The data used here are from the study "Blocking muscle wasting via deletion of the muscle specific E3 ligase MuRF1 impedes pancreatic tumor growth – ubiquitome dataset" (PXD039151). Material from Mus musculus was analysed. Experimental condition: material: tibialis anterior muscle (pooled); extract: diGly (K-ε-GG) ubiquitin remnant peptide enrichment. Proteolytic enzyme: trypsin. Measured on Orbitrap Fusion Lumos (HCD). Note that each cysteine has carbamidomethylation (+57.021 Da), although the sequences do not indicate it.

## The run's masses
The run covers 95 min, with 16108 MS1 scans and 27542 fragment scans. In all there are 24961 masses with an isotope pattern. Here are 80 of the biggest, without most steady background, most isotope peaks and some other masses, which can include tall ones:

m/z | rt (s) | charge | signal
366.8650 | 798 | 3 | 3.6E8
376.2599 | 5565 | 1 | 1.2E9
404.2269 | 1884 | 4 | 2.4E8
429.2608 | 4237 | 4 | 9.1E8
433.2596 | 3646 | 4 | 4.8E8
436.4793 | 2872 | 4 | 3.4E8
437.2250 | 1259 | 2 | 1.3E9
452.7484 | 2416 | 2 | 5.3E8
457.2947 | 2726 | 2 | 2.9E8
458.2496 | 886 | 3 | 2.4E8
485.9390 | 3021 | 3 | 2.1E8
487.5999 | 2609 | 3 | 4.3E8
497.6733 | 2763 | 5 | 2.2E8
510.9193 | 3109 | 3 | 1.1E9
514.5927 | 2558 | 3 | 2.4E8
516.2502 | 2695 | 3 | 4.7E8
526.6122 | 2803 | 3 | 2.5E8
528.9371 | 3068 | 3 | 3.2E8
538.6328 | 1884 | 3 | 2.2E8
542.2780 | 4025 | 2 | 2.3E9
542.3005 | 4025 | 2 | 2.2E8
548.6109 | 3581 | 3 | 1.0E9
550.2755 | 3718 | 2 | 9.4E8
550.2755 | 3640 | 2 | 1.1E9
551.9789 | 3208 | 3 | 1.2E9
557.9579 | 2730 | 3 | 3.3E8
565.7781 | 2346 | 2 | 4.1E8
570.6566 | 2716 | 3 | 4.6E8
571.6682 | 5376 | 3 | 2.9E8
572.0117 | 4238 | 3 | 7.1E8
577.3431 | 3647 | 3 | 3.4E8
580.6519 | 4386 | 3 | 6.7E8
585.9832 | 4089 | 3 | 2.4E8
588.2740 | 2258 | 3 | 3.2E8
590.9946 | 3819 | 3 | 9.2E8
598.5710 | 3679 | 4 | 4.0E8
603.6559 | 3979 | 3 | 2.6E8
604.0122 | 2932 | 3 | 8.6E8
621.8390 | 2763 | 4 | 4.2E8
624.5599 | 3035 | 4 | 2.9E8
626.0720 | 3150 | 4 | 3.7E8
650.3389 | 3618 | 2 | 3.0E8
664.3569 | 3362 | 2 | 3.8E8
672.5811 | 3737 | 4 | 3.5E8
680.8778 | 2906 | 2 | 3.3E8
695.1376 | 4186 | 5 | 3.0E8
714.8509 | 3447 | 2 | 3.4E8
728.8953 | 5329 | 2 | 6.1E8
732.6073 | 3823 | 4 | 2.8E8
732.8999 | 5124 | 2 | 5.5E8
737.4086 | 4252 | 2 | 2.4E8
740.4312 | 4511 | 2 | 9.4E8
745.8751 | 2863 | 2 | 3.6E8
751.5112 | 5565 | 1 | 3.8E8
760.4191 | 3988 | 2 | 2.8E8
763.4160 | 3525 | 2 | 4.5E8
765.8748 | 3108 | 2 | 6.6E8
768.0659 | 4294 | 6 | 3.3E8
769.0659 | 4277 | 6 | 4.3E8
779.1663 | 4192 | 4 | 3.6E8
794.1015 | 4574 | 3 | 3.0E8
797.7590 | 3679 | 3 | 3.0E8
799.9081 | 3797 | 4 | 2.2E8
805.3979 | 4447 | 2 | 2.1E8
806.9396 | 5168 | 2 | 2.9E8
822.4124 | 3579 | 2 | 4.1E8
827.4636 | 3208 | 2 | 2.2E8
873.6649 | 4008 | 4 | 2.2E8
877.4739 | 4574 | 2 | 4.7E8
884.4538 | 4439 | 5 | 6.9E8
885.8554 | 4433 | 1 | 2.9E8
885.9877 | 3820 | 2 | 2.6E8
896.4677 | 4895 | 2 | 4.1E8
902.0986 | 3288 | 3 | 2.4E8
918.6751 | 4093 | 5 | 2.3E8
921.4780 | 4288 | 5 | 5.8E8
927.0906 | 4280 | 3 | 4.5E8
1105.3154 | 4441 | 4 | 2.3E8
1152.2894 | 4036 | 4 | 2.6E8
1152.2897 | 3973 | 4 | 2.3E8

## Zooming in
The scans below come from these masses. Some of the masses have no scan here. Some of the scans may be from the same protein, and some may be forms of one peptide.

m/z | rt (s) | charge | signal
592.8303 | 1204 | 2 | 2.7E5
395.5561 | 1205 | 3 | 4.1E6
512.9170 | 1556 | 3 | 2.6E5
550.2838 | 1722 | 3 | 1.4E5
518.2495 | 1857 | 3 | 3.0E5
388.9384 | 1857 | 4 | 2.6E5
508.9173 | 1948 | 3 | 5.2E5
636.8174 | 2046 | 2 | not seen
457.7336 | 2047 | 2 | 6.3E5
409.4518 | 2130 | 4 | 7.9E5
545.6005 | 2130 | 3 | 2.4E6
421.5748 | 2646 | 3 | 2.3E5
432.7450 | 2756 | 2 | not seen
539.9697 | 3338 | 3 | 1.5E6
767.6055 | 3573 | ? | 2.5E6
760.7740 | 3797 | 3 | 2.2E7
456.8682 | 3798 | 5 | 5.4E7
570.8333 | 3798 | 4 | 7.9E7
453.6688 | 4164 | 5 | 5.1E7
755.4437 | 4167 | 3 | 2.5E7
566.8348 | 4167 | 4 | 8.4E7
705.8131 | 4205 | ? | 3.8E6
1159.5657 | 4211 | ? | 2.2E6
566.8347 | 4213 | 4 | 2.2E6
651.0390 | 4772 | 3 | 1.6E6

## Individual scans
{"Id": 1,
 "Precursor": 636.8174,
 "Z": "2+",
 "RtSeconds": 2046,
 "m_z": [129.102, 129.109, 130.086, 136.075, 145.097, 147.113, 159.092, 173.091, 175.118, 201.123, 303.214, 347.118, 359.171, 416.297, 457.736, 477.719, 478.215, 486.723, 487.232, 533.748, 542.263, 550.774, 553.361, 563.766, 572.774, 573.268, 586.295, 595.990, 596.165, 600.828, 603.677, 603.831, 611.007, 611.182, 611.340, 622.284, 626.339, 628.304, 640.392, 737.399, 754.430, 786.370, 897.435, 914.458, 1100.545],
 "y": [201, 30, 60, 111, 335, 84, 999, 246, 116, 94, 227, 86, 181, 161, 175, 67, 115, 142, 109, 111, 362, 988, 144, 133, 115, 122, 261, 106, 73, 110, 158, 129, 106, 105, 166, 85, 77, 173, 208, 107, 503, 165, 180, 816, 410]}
Proposed peptide: TAWCNSHLRK
P(correct): 0.99
Protein: Alpha-actinin-3 (Actn3, O88990) (or a close relative)
Identified fragments: 129.10: y1-H2O | 130.09: y1-NH3 | 145.10: a2 | 147.11: y1 | 159.09: immonium W | 173.09: b2 | 303.21: y2 | 347.12: int WC | 359.17: b3 | 416.30: y3 | 457.74: y7++ | 542.26: y8-NH3++ | 550.77: y8++ | 553.36: y4 | 563.77: b9++ | 586.30: y9++ | 628.30: precursor-NH3++ | 640.39: y5 | 737.40: y6-NH3 | 754.43: y6 | 897.44: y7-NH3 | 914.46: y7 | 1100.55: y8

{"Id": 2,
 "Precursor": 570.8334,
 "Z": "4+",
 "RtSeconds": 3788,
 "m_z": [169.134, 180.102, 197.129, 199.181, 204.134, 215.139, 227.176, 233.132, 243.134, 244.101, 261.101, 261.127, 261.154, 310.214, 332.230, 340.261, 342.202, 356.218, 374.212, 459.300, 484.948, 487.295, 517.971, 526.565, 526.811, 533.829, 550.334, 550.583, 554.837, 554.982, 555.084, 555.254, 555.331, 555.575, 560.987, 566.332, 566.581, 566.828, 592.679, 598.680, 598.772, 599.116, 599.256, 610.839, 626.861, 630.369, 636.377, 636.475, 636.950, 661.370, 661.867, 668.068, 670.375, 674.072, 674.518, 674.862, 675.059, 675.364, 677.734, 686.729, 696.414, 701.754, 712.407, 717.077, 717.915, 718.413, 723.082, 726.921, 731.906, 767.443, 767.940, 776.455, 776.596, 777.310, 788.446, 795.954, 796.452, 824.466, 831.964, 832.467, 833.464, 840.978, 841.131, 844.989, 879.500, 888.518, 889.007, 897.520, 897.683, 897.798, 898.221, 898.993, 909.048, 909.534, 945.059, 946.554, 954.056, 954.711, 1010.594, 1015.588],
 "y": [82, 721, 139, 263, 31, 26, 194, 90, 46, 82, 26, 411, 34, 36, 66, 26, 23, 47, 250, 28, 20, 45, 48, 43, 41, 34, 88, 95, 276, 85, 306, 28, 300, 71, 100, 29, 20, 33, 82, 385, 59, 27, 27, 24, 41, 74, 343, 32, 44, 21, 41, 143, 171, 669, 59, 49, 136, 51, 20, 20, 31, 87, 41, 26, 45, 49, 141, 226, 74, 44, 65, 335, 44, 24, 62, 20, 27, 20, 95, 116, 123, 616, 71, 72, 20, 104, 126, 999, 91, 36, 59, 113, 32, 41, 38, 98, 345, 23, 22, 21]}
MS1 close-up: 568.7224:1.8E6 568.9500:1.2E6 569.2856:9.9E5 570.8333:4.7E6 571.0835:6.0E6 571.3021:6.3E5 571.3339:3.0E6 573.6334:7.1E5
Proposed peptide: LM(+15.99)LLLEVISGERLPRPDKGK
P(correct): 0.98
Protein: Alpha-actinin-3 (Actn3, O88990)
Identified fragments: 197.13: b2-CH4SO | 199.18: int LL-CO | 204.13: y2 | 215.14: int LE-CO | 227.18: int LL | 233.13: a2 | 243.13: int LE | 261.13: b2 | 310.21: b3-CH4SO | 332.23: y3 | 340.26: int LLL | 342.20: int LEV | 356.22: y9+++ | 374.21: b3 | 459.30: a4 | 484.95: y13+++ | 487.30: b4 | 517.97: y14+++ | 533.83: y9++ | 554.84: precursor-CH4SO++++ | 555.08: precursor-CH4SO++++ isotope | 555.33: precursor-CH4SO++++ 2nd isotope | 560.99: y15+++ | 566.33: precursor-H2O++++ | 566.58: precursor-NH3++++ | 566.83: precursor-NH3++++ isotope | 598.68: y16+++ | 626.86: y11++ | 636.38: y17+++ | 661.37: y12-H2O++ | 661.87: y12-NH3++ | 670.38: y12++ | 674.07: y18+++ | 717.92: y13-H2O++ | 718.41: y13-NH3++ | 723.08: y19+++ | 726.92: y13++ | 767.44: y14-H2O++ | 767.94: y14-NH3++ | 776.46: y14++ | 831.96: y15-H2O++ | 832.47: y15-NH3++ | 840.98: y15++ | 888.52: y16-H2O++ | 889.01: y16-NH3++ | 897.52: y16++ | 945.06: y17-H2O++ | 954.06: y17++ | 1010.59: y18++

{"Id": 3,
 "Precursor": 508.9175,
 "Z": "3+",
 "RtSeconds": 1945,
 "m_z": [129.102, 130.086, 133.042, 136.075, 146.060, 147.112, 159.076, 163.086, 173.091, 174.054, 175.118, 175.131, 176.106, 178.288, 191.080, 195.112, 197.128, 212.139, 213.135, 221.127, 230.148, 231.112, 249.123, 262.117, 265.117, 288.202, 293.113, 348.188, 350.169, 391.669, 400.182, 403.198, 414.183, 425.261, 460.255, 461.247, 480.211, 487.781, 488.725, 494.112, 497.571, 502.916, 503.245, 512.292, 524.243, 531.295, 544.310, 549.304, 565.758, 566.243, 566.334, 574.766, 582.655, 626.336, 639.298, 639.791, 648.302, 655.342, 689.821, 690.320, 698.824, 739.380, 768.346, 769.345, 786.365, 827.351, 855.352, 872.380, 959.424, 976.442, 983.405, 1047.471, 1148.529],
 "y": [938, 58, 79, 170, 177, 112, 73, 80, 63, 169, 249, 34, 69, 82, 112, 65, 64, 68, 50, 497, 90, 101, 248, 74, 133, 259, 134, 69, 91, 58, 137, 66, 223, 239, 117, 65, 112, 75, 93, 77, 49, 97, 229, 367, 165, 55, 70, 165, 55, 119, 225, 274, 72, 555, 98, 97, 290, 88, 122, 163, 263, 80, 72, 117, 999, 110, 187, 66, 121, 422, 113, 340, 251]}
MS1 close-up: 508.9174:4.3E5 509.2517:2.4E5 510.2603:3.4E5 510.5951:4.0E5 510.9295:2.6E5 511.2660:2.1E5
Proposed peptide: KTFTAW(+3.99)CNSHLR
P(correct): 0.90
Protein: Alpha-actinin-3 (Actn3, O88990) (or a close relative)
Identified fragments: 133.04: immonium C(cam) | 173.09: int TA | 175.12: y1 | 212.14: b2-H2O | 213.14: y3++ | 221.13: int TF-CO | 230.15: b2 | 231.11: int TF-H2O | 249.12: int TF | 262.12: int AW(+3.99) | 288.20: y2 | 350.17: int TFT | 425.26: y3 | 460.26: b4-H2O | 461.25: b4-NH3 | 480.21: y7-NH3++ | 488.73: y7++ | 502.92: precursor-H2O+++ | 503.25: precursor-NH3+++ | 512.29: y4 | 524.24: y8++ | 531.30: b5-H2O | 549.30: b5 | 565.76: y9-H2O++ | 566.24: y9-NH3++ | 574.77: y9++ | 626.34: y5 | 639.30: y10-H2O++ | 639.79: y10-NH3++ | 648.30: y10++ | 689.82: y11-H2O++ | 690.32: y11-NH3++ | 698.82: y11++ | 739.38: b6 | 768.35: y6-H2O | 769.35: y6-NH3 | 786.37: y6 | 959.42: y7-NH3 | 976.44: y7 | 1047.47: y8 | 1148.53: y9

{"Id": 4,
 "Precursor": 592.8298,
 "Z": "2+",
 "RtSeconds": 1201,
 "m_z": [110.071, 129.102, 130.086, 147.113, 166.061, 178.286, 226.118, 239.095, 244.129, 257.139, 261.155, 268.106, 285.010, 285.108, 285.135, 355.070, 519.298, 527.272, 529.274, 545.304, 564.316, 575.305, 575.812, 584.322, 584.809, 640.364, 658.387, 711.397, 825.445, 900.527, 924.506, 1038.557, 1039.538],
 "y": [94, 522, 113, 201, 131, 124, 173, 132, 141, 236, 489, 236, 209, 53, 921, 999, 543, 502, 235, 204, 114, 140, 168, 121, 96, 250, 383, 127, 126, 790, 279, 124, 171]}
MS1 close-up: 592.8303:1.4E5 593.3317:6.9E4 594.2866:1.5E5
Proposed peptide: FHK(+114.04)IANVNK
P(correct): 0.99
Protein: Alpha-actinin-3 (Actn3, O88990) (or a close relative)
Identified fragments: 110.07: immonium H | 129.10: y1-H2O | 130.09: y1-NH3 | 147.11: y1 | 244.13: y2-NH3 | 257.14: a2 | 261.16: y2 | 285.14: b2 | 519.30: y8++ | 527.27: b3 | 545.30: y5 | 584.32: precursor-NH3++ | 640.36: b4 | 658.39: y6 | 711.40: b5 | 825.45: b6 | 900.53: y7 | 924.51: b7 | 1038.56: b8

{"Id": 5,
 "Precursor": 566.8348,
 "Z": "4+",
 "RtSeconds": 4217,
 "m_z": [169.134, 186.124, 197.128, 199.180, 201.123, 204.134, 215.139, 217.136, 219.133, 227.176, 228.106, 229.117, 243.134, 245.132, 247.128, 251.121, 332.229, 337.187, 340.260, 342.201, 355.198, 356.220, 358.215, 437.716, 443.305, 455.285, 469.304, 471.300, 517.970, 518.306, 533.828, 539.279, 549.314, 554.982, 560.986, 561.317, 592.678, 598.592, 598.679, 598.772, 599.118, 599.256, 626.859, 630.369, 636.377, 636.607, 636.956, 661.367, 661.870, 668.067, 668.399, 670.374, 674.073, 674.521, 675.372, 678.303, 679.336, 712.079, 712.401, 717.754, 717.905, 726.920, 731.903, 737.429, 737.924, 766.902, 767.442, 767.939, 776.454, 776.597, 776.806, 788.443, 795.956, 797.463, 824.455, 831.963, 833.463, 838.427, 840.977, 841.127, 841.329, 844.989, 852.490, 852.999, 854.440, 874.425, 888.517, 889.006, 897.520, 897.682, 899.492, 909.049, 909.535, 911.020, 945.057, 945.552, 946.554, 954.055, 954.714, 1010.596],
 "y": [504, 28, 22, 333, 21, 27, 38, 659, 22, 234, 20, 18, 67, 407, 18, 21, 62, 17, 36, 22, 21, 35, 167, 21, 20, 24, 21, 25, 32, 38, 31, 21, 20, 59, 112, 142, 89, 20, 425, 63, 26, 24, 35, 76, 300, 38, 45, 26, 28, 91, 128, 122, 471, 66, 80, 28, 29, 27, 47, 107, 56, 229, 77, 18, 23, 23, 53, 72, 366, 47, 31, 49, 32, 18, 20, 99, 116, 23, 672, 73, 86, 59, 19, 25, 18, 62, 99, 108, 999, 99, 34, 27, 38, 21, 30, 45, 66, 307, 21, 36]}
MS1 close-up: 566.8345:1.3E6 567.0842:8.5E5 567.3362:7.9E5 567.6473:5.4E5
Compared with scan 2, the neutral mass is about 15.99 Da lighter. Shared peaks include scan 2's y15++, y15+++, y16++, y16+++, y17++, y17+++, y18++ and y18+++. Moved by the same mass, divided by the ion's charge: scan 2's b2 to 245.13, b3 to 358.22, b4 to 471.30, y19+++ to 717.75.
Proposed peptide: LMLLLEVISGERLPRPDKGK
P(correct): 0.99
Protein: Alpha-actinin-3 (Actn3, O88990)
Identified fragments: 186.12: y2-H2O | 199.18: int LL-CO | 201.12: int IS | 204.13: y2 | 215.14: int LE-CO | 217.14: a2 | 227.18: int LL | 229.12: int EV | 243.13: int LE | 245.13: b2 | 332.23: y3 | 340.26: int LLL | 342.20: y6-NH3++ | 356.22: y9+++ | 358.22: b3 | 443.31: a4 | 455.29: int LLEV | 469.30: int LLLE | 471.30: b4 | 517.97: y14+++ | 518.31: y14+++ isotope | 533.83: y9++ | 560.99: y15+++ | 561.32: y15+++ isotope | 598.68: y16+++ | 626.86: y11++ | 636.38: y17+++ | 661.37: y12-H2O++ | 661.87: y12-NH3++ | 670.37: y12++ | 674.07: y18+++ | 717.75: y19+++ | 717.91: y13-H2O++ | 726.92: y13++ | 767.44: y14-H2O++ | 767.94: y14-NH3++ | 776.45: y14++ | 797.46: y7 | 831.96: y15-H2O++ | 840.98: y15++ | 852.49: b15-NH3++ | 853.00: b15-NH3++ isotope | 888.52: y16-H2O++ | 889.01: y16-NH3++ | 897.52: y16++ | 909.54: b16++ | 945.06: y17-H2O++ | 945.55: y17-NH3++ | 954.06: y17++ | 1010.60: y18++

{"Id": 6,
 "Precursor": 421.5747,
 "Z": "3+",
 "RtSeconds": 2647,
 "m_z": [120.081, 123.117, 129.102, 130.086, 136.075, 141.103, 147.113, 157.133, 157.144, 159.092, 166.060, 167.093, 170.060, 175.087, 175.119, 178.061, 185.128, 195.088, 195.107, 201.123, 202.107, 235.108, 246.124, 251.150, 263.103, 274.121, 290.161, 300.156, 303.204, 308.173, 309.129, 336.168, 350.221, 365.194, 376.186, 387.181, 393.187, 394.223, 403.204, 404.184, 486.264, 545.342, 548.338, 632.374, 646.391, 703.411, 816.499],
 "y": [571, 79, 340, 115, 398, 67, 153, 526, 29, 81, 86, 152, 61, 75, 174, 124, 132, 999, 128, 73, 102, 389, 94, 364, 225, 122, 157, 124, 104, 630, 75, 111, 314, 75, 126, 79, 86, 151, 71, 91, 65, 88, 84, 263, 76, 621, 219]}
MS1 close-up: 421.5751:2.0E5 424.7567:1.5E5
Proposed peptide: ALDFIASK(+114.04)GVK
P(correct): 0.99
Protein: Alpha-actinin-3 (Actn3, O88990) (or a close relative)
Identified fragments: 120.08: immonium F | 129.10: y1-H2O | 130.09: y1-NH3 | 147.11: y1 | 157.13: a2 | 185.13: b2 | 300.16: b3 | 303.20: y3 | 376.19: int LDF | 545.34: y4 | 632.37: y5 | 703.41: y6 | 816.50: y7

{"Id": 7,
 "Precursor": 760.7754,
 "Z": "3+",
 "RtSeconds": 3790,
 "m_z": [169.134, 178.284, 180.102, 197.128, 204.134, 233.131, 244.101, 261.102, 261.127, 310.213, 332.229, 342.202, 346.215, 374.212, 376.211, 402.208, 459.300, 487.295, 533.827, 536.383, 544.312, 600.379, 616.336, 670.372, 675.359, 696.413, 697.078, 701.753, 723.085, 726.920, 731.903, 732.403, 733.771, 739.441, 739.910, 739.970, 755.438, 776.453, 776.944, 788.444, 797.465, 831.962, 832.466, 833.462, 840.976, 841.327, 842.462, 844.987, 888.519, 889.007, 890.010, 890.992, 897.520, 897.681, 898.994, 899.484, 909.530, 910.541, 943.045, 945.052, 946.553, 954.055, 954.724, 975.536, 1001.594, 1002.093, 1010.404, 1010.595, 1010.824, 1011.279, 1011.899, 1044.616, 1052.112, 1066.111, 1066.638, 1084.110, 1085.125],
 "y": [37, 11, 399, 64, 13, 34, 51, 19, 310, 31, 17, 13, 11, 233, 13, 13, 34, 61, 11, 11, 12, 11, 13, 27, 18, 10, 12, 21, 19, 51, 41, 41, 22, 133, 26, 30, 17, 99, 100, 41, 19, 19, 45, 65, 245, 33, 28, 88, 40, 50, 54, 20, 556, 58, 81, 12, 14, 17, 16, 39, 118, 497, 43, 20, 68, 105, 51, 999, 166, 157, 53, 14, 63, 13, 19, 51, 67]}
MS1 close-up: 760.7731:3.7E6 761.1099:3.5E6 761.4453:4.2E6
Same neutral mass as scan 2, in a different charge state and at about the same time. Recurring here: scan 2's y12++, y13++, y14++, y15++, y16++, y17++, y18++ and y19+++.
Proposed peptide: LM(+15.99)LLLEVISGERLPRPDKGK
P(correct): 0.99
Protein: Alpha-actinin-3 (Actn3, O88990)
Identified fragments: 197.13: b2-CH4SO | 204.13: y2 | 233.13: a2 | 261.13: b2 | 310.21: b3-CH4SO | 332.23: y3 | 342.20: y6-NH3++ | 346.22: a3 | 374.21: b3 | 459.30: a4 | 487.30: b4 | 533.83: y9++ | 536.38: b5-CH4SO | 544.31: y5 | 600.38: b5 | 670.37: y12++ | 723.09: y19+++ | 726.92: y13++ | 739.44: precursor-CH4SO+++ | 776.45: y14++ | 797.47: y7 | 831.96: y15-H2O++ | 832.47: y15-NH3++ | 840.98: y15++ | 888.52: y16-H2O++ | 889.01: y16-NH3++ | 897.52: y16++ | 910.54: y8 | 945.05: y17-H2O++ | 954.06: y17++ | 1001.59: y18-H2O++ | 1002.09: y18-NH3++ | 1010.60: y18++ | 1052.11: y19-CH4SO++ | 1066.64: y9 | 1084.11: y19++

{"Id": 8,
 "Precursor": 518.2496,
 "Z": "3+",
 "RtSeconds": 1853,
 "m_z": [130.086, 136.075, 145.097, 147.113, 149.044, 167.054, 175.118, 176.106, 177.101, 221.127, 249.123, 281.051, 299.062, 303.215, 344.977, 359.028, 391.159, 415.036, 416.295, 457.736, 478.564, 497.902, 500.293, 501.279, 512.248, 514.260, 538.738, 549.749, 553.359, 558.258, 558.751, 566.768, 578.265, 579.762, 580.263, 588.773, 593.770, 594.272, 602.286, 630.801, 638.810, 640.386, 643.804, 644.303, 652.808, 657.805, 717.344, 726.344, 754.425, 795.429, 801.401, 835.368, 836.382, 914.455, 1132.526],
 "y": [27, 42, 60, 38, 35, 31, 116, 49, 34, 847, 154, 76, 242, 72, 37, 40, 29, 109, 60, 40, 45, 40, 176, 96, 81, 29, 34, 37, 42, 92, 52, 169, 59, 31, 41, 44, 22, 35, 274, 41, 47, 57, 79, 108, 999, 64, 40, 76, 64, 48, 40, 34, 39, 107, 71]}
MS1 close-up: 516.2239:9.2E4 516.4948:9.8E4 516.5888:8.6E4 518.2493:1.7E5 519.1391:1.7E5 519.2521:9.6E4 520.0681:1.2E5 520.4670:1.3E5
Relative to scan 1, the neutral mass is about 280.11 Da heavier. Shared peaks include scan 1's y1, y2, y3, y4, y5, y6, y7 and y7++. Shifted by that mass, divided by the ion's charge: scan 1's y9++ to 726.34 (y11++ here).
Proposed peptide: TFTAW(+31.99)CNSHLRK
P(correct): 0.90
Protein: Alpha-actinin-3 (Actn3, O88990) (or a close relative)
Identified fragments: 130.09: y1-NH3 | 147.11: y1 | 221.13: a2 | 249.12: b2 | 303.22: y2 | 391.16: int TAW(+31.99) | 416.30: y3 | 457.74: y7++ | 512.25: precursor-H2O+++ | 553.36: y4 | 558.26: y8-NH3++ | 566.77: y8++ | 593.77: y9-NH3++ | 602.29: y9++ | 640.39: y5 | 643.80: y10-H2O++ | 644.30: y10-NH3++ | 652.81: y10++ | 717.34: y11-H2O++ | 726.34: y11++ | 754.43: y6 | 914.46: y7 | 1132.53: y8

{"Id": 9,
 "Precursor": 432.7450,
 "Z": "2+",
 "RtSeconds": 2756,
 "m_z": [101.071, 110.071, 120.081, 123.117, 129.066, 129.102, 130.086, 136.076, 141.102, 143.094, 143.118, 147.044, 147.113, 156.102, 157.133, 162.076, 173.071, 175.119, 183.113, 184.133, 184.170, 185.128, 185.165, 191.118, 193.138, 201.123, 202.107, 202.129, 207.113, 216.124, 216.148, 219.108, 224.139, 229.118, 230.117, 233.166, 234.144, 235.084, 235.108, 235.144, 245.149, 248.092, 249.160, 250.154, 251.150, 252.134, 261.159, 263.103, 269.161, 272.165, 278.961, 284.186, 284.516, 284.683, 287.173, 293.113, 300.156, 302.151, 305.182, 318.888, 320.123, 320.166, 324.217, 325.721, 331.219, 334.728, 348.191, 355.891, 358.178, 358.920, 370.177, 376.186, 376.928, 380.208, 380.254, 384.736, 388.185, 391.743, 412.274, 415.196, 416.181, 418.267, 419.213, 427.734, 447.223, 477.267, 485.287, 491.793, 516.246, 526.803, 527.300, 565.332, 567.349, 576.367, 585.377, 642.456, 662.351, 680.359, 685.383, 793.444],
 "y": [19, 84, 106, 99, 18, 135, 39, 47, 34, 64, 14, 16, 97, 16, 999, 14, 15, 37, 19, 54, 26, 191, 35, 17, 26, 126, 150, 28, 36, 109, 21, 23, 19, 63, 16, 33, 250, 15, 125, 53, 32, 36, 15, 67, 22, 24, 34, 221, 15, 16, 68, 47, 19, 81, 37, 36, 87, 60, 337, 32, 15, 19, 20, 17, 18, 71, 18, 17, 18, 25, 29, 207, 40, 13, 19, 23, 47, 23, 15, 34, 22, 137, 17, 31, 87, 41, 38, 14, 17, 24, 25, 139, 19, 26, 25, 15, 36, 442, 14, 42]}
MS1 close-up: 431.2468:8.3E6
Against scan 6, this peptide measures about 398.23 Da lighter. Recurring here: scan 6's b2, b3 and y1. Shifted by that mass: that scan's y5 to 234.14 (y2 here), y6 to 305.18 (y3 here), y7 to 418.27 (y4 here).
Proposed peptide: ALDFIASK
P(correct): 0.99
Protein: Alpha-actinin-3 (Actn3, O88990) (or a close relative)
Identified fragments: 120.08: immonium F | 129.10: y1-H2O | 130.09: y1-NH3 | 147.11: y1 | 157.13: a2 | 185.13: b2 | 201.12: y4-NH3++ | 229.12: int LD | 233.17: int FI-CO | 234.14: y2 | 235.11: int DF-CO | 261.16: int FI | 263.10: int DF | 287.17: y3-H2O | 300.16: b3 | 305.18: y3 | 376.19: int LDF | 418.27: y4 | 447.22: b4 | 565.33: y5 | 662.35: y6-H2O | 680.36: y6 | 793.44: y7

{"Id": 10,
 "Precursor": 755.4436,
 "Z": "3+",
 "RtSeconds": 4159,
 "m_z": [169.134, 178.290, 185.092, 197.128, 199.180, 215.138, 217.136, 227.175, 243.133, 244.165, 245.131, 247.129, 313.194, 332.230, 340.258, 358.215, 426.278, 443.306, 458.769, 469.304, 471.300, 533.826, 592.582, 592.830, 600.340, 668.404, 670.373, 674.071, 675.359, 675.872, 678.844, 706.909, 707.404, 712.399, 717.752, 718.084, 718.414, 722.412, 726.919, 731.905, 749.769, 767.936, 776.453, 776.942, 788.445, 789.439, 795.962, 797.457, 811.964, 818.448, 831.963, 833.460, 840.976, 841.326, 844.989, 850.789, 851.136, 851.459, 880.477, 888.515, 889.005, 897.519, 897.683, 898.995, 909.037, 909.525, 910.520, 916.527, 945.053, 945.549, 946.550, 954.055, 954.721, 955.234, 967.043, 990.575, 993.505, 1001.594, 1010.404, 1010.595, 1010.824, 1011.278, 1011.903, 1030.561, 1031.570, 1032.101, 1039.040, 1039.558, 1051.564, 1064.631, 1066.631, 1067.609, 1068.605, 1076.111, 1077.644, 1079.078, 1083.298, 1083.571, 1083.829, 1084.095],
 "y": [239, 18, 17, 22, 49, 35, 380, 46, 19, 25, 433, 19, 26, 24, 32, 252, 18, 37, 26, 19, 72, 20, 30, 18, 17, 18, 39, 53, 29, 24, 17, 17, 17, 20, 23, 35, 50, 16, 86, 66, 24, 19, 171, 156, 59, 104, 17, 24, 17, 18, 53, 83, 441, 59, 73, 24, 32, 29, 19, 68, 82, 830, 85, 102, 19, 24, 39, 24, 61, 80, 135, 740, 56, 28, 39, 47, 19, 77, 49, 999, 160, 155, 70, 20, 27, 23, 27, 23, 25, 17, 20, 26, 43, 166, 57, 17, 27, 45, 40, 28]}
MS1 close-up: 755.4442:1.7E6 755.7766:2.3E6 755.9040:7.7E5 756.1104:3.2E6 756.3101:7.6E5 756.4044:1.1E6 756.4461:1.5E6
The same neutral mass as scan 5, in a different charge state. Recurring here: scan 5's y12++, y13++, y14++, y15++, y16++, y17++, y18++ and y18+++.
Proposed peptide: LMLLLEVISGERLPRPDKGK
P(correct): 0.98
Protein: Alpha-actinin-3 (Actn3, O88990)
Identified fragments: 199.18: int LL-CO | 215.14: int LE-CO | 217.14: a2 | 227.18: int LL | 243.13: int LE | 245.13: b2 | 332.23: y3 | 340.26: int LLL | 358.22: b3 | 443.31: a4 | 469.30: int LLLE | 471.30: b4 | 533.83: y9++ | 670.37: y12++ | 674.07: y18+++ | 718.41: y13-NH3++ | 726.92: y13++ | 749.77: precursor-NH3+++ | 767.94: y14-NH3++ | 776.45: y14++ | 797.46: y7 | 831.96: y15-H2O++ | 840.98: y15++ | 888.52: y16-H2O++ | 889.01: y16-NH3++ | 897.52: y16++ | 909.53: b16++ | 945.05: y17-H2O++ | 945.55: y17-NH3++ | 954.06: y17++ | 967.04: b17++ | 1001.59: y18-H2O++ | 1010.60: y18++ | 1066.63: y9 | 1067.61: y19-NH3++ | 1076.11: y19++

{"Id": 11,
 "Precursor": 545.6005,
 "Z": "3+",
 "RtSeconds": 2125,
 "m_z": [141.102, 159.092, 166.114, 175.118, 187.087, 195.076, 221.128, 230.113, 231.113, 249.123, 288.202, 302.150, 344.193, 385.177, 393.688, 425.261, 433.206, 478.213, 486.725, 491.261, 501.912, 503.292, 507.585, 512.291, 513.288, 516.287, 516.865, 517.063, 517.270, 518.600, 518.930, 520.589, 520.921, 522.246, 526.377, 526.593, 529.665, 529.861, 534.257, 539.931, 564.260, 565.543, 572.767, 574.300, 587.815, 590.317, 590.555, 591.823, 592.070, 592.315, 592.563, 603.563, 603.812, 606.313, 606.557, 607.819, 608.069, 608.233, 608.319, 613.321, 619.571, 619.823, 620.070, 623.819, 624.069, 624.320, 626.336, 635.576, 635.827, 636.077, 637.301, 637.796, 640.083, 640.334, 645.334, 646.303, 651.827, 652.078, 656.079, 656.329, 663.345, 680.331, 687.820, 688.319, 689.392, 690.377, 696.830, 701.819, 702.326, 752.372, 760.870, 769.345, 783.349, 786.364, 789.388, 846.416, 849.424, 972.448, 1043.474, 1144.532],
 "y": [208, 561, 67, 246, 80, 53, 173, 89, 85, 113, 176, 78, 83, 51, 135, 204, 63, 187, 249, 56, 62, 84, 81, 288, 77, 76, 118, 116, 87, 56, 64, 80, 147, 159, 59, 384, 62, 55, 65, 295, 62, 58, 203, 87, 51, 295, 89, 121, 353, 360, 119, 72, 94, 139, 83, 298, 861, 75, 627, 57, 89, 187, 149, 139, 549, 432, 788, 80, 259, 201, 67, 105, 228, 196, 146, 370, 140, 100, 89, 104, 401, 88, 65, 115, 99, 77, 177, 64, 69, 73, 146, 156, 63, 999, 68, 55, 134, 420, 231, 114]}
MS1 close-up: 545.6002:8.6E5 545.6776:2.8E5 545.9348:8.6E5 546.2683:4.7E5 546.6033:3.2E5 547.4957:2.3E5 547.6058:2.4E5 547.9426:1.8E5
Against scan 3, this peptide measures about 110.05 Da heavier. The peaks in common include scan 3's y1, y2, y3, y4, y5 and y6. Shifted by that mass: that scan's b6 to 849.42.
Proposed peptide: K(+114.04)TFTAWCNSHLR
P(correct): 0.99
Protein: Alpha-actinin-3 (Actn3, O88990) (or a close relative)
Identified fragments: 159.09: immonium W | 175.12: y1 | 221.13: int TF-CO | 231.11: int TF-H2O | 249.12: int TF | 288.20: y2 | 344.19: b2 | 385.18: y6-NH3++ | 393.69: y6++ | 425.26: y3 | 478.21: y7-NH3++ | 486.73: y7++ | 491.26: b3 | 512.29: y4 | 522.25: y8++ | 539.93: precursor-NH3+++ | 564.26: y9-NH3++ | 572.77: y9++ | 574.30: b4-H2O | 592.32: b4 | 608.32: y5-H2O | 626.34: y5 | 637.30: y10-H2O++ | 637.80: y10-NH3++ | 645.33: b5-H2O | 646.30: y10++ | 663.35: b5 | 687.82: y11-H2O++ | 688.32: y11-NH3++ | 696.83: y11++ | 769.35: y6-NH3 | 786.36: y6 | 849.42: b6 | 972.45: y7 | 1043.47: y8 | 1144.53: y9

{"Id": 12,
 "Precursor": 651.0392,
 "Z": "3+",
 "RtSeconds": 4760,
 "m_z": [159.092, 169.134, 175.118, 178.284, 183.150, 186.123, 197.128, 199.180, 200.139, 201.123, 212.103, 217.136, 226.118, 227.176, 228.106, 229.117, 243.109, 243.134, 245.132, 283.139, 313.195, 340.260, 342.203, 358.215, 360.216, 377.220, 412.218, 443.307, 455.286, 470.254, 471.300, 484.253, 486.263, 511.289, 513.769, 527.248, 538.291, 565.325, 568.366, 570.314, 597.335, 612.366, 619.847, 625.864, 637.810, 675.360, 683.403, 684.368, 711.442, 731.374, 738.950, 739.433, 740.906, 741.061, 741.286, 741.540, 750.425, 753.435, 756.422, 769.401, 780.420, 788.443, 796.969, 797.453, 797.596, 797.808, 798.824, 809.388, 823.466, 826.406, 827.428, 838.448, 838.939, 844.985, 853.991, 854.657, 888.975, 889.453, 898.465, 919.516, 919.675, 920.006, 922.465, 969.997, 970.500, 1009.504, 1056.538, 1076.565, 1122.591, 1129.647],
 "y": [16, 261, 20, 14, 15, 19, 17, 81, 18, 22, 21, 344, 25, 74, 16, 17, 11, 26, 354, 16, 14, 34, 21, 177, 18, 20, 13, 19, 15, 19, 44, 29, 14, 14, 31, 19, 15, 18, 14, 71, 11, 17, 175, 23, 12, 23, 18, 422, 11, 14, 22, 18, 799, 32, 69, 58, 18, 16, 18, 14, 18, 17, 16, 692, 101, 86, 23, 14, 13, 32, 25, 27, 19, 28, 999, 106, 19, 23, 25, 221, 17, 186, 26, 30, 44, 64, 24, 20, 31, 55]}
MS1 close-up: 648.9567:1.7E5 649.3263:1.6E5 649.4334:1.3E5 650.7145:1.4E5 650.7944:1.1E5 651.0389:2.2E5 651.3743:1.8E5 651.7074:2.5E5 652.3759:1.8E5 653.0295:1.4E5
Against scan 10, this peptide measures about 313.21 Da lighter. Recurring here: scan 10's b2, b3 and b4. Moved by the same mass, divided by the ion's charge: scan 10's y7 to 484.25 (y4 here), y9 to 753.44 (y6 here), y9++ to 377.22 (y6++ here), y12++ to 513.77 (y9++ here), y13++ to 570.31 (y10++ here).
Proposed peptide: LMLLLEVISGERLPRPD
P(correct): 0.99
Protein: Alpha-actinin-3 (Actn3, O88990)
Identified fragments: 199.18: int LL-CO | 201.12: int IS | 217.14: a2 | 227.18: int LL | 229.12: int EV | 243.13: int LE | 245.13: b2 | 340.26: int LLL | 342.20: int LEV | 358.22: b3 | 377.22: y6++ | 443.31: a4 | 455.29: int LLEV | 470.25: y8++ | 471.30: b4 | 484.25: y4 | 513.77: y9++ | 570.31: y10++ | 597.34: y5 | 619.85: y11++ | 675.36: y12-H2O++ | 684.37: y12++ | 740.91: y13++ | 753.44: y6 | 788.44: y14-H2O++ | 797.45: y14++ | 844.99: y15-H2O++ | 853.99: y15++ | 919.52: y16++ | 922.47: y8-NH3 | 1009.50: y9-NH3 | 1122.59: y10-NH3

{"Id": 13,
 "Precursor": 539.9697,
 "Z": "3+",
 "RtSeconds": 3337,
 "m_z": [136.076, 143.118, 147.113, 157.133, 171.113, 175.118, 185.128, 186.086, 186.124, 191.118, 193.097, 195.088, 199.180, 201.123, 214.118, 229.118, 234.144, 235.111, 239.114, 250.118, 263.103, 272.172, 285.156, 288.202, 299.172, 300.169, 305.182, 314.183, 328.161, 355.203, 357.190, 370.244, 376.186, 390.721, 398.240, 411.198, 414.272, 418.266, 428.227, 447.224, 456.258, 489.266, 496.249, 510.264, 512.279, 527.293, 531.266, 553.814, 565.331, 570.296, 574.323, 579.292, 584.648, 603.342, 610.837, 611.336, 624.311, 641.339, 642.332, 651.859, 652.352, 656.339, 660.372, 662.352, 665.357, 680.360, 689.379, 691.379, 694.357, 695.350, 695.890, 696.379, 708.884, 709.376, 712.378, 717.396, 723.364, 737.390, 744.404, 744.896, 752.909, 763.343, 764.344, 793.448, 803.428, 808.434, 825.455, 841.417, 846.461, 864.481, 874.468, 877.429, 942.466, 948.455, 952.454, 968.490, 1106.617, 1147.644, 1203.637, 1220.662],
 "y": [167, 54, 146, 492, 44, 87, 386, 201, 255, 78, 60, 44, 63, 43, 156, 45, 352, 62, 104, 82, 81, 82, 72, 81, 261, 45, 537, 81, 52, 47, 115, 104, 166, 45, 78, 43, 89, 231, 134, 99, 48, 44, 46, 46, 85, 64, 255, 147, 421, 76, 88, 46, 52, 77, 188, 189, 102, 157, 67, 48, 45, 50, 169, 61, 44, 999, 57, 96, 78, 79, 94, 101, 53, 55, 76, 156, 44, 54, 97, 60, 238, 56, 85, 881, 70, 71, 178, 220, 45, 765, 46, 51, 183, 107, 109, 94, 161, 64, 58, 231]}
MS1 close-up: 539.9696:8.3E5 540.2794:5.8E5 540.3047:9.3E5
Compared with scan 9, this peptide measures about 753.41 Da heavier. Shared peaks include scan 9's y1, y2, y3, y4, y5, y6 and y7.
Proposed peptide: IANVNK(+114.04)ALDFIASK
P(correct): 0.99
Protein: Alpha-actinin-3 (Actn3, O88990)
Identified fragments: 147.11: y1 | 157.13: a2 | 185.13: b2 | 186.09: int AN | 186.12: int NV-CO | 201.12: y4-NH3++ | 214.12: int NV | 229.12: int LD | 234.14: y2 | 263.10: int DF | 285.16: int ANV | 299.17: b3 | 305.18: y3 | 314.18: int K(+114.04)A | 328.16: int NVN | 357.19: int NK(+114.04) | 370.24: a4 | 376.19: int LDF | 398.24: b4 | 418.27: y4 | 428.23: int NK(+114.04)A | 447.22: int ALDF | 456.26: int VNK(+114.04) | 512.28: b5 | 527.29: b9++ | 553.81: y9++ | 565.33: y5 | 570.30: int NVNK(+114.04) | 610.84: y10++ | 611.34: y10++ isotope | 651.86: y11-NH3++ | 660.37: y11++ | 662.35: y6-H2O | 680.36: y6 | 708.88: y12-NH3++ | 717.40: y12++ | 737.39: b6-NH3 | 744.40: y13-NH3++ | 752.91: y13++ | 793.45: y7 | 808.43: b7-NH3 | 825.46: b7 | 846.46: y8-H2O | 864.48: y8 | 1106.62: y9 | 1203.64: y10-NH3 | 1220.66: y10

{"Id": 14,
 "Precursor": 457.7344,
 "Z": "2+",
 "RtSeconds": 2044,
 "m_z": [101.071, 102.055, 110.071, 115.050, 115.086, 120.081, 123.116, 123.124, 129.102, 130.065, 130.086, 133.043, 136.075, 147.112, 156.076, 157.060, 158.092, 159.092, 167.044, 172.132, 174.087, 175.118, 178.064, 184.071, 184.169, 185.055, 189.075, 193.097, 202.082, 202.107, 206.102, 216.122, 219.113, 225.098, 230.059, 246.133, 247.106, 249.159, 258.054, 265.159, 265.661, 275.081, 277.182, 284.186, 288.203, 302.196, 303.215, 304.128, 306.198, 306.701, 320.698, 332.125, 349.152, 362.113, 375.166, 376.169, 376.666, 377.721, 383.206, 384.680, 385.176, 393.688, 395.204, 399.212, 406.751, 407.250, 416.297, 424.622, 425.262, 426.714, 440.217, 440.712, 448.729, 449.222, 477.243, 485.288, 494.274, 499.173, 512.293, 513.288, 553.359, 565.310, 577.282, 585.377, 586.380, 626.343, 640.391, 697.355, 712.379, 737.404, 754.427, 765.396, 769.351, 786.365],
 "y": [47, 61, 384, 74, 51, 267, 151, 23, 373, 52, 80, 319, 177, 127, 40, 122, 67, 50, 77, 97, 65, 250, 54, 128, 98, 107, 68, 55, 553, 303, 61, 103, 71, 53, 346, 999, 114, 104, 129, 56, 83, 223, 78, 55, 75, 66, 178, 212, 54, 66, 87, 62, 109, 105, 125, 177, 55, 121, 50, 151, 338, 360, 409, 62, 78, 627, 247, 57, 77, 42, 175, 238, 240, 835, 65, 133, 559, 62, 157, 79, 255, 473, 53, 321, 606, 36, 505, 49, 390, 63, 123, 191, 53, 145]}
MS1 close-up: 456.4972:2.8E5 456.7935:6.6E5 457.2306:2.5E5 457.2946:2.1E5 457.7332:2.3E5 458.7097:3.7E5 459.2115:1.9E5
Compared with scan 1, the neutral mass is about 358.17 Da lighter. Recurring here: that scan's y1, y2, y3, y4, y5 and y6. Moved by the same mass, divided by the ion's charge: that scan's b9++ to 384.68 (b6++ here).
Proposed peptide: CNSHLRK
P(correct): 0.99
Protein: Alpha-actinin-3 (Actn3, O88990) (or a close relative)
Identified fragments: 110.07: immonium H | 129.10: y1-H2O | 130.09: y1-NH3 | 133.04: a1 | 147.11: y1 | 258.05: b2-NH3 | 275.08: b2 | 277.18: y4++ | 303.22: y2 | 320.70: y5++ | 362.11: b3 | 376.17: b6-NH3++ | 377.72: y6++ | 384.68: b6++ | 407.25: int HLR | 416.30: y3 | 448.73: precursor-H2O++ | 449.22: precursor-NH3++ | 499.17: b4 | 553.36: y4 | 640.39: y5 | 737.40: y6-NH3 | 754.43: y6

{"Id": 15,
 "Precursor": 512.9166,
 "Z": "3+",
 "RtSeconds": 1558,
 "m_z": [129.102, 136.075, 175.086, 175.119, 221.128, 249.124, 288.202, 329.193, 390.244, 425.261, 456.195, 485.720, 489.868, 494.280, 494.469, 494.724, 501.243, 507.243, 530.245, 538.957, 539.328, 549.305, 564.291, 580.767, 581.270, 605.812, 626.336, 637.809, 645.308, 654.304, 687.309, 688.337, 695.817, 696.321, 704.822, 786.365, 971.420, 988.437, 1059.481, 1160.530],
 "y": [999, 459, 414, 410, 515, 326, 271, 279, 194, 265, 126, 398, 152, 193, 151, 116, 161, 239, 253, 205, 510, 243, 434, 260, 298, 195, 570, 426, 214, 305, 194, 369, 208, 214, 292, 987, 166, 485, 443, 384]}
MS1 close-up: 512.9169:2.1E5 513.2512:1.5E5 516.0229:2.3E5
Relative to scan 3, this peptide measures about 12.00 Da heavier. The peaks in common include scan 3's b5, y1, y2, y3, y5 and y6. Moved by the same mass, divided by the ion's charge: scan 3's y7 to 988.44, y7++ to 494.72, y8 to 1059.48, y8++ to 530.25, y9 to 1160.53.
Proposed peptide: KTFTAW(+15.99)CNSHLR
P(correct): 0.90
Protein: Alpha-actinin-3 (Actn3, O88990) (or a close relative)
Identified fragments: 175.12: y1 | 221.13: int TF-CO | 249.12: int TF | 288.20: y2 | 425.26: y3 | 485.72: y7-H2O++ | 494.28: y4-H2O | 494.72: y7++ | 507.24: precursor-NH3+++ | 530.25: y8++ | 549.31: b5 | 580.77: y9++ | 581.27: y9++ isotope | 626.34: y5 | 654.30: y10++ | 695.82: y11-H2O++ | 696.32: y11-NH3++ | 704.82: y11++ | 786.37: y6 | 971.42: y7-NH3 | 988.44: y7 | 1059.48: y8 | 1160.53: y9

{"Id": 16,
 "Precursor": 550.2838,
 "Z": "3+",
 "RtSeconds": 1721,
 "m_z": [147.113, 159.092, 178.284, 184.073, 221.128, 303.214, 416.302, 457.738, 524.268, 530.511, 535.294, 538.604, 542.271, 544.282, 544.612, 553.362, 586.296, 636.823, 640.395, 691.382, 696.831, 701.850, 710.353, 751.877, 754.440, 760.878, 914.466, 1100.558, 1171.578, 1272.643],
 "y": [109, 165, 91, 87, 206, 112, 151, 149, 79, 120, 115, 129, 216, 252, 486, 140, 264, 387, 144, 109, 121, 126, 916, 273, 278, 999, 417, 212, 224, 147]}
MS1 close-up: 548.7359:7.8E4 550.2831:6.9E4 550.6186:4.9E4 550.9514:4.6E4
Against scan 1, the neutral mass is about 376.21 Da heavier. Shared peaks include scan 1's y3, y4, y5, y6, y7, y7++, y8 and y9++. Moved by the same mass, divided by the ion's charge: that scan's b9++ to 751.88 (b12++ here).
Proposed peptide: KTFTAWCNSHLRK
P(correct): 0.99
Protein: Alpha-actinin-3 (Actn3, O88990) (or a close relative)
Identified fragments: 147.11: y1 | 159.09: immonium W | 303.21: y2 | 416.30: y3 | 457.74: y7++ | 542.27: y8-NH3++ | 544.28: precursor-H2O+++ | 544.61: precursor-NH3+++ | 553.36: y4 | 586.30: y9++ | 636.82: y10++ | 640.40: y5 | 701.85: y11-NH3++ | 710.35: y11++ | 751.88: b12++ | 754.44: y6 | 760.88: y12++ | 914.47: y7 | 1100.56: y8 | 1171.58: y9 | 1272.64: y10

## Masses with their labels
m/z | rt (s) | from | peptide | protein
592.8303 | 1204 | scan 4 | FHK(+114.04)IANVNK | Actn3 (or a close relative)
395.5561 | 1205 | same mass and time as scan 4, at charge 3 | FHK(+114.04)IANVNK | Actn3 (or a close relative)
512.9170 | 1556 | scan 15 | KTFTAW(+15.99)CNSHLR | Actn3 (or a close relative)
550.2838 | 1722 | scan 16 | KTFTAWCNSHLRK | Actn3 (or a close relative)
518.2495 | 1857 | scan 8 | TFTAW(+31.99)CNSHLRK | Actn3 (or a close relative)
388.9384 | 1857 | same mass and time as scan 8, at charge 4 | TFTAW(+31.99)CNSHLRK | Actn3 (or a close relative)
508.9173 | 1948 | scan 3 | KTFTAW(+3.99)CNSHLR | Actn3 (or a close relative)
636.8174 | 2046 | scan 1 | TAWCNSHLRK | Actn3 (or a close relative)
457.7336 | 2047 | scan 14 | CNSHLRK | Actn3 (or a close relative)
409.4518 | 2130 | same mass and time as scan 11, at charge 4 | K(+114.04)TFTAWCNSHLR | Actn3 (or a close relative)
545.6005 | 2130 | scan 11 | K(+114.04)TFTAWCNSHLR | Actn3 (or a close relative)
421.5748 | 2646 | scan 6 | ALDFIASK(+114.04)GVK | Actn3 (or a close relative)
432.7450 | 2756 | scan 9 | ALDFIASK | Actn3 (or a close relative)
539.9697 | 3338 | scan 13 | IANVNK(+114.04)ALDFIASK | Actn3
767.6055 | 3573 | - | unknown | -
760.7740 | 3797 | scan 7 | LM(+15.99)LLLEVISGERLPRPDKGK | Actn3
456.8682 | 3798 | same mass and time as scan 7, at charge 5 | LM(+15.99)LLLEVISGERLPRPDKGK | Actn3
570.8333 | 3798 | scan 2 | LM(+15.99)LLLEVISGERLPRPDKGK | Actn3
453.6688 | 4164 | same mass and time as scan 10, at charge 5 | LMLLLEVISGERLPRPDKGK | Actn3
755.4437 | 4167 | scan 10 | LMLLLEVISGERLPRPDKGK | Actn3
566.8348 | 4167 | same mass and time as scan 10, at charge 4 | LMLLLEVISGERLPRPDKGK | Actn3
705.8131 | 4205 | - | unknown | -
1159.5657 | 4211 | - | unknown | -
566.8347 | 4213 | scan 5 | LMLLLEVISGERLPRPDKGK | Actn3
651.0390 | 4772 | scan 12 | LMLLLEVISGERLPRPD | Actn3

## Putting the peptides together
- Scans 1, 2, 3, 4, 5, 6, 7, 8, 9, 10, 11, 12, 13, 14, 15 and 16: 11 peptides of Alpha-actinin-3 (Actn3, O88990). These scans cover residues 48-60, 78-97 and 100-119 of its 900 residues. 8 of the peptides could also come from a close relative.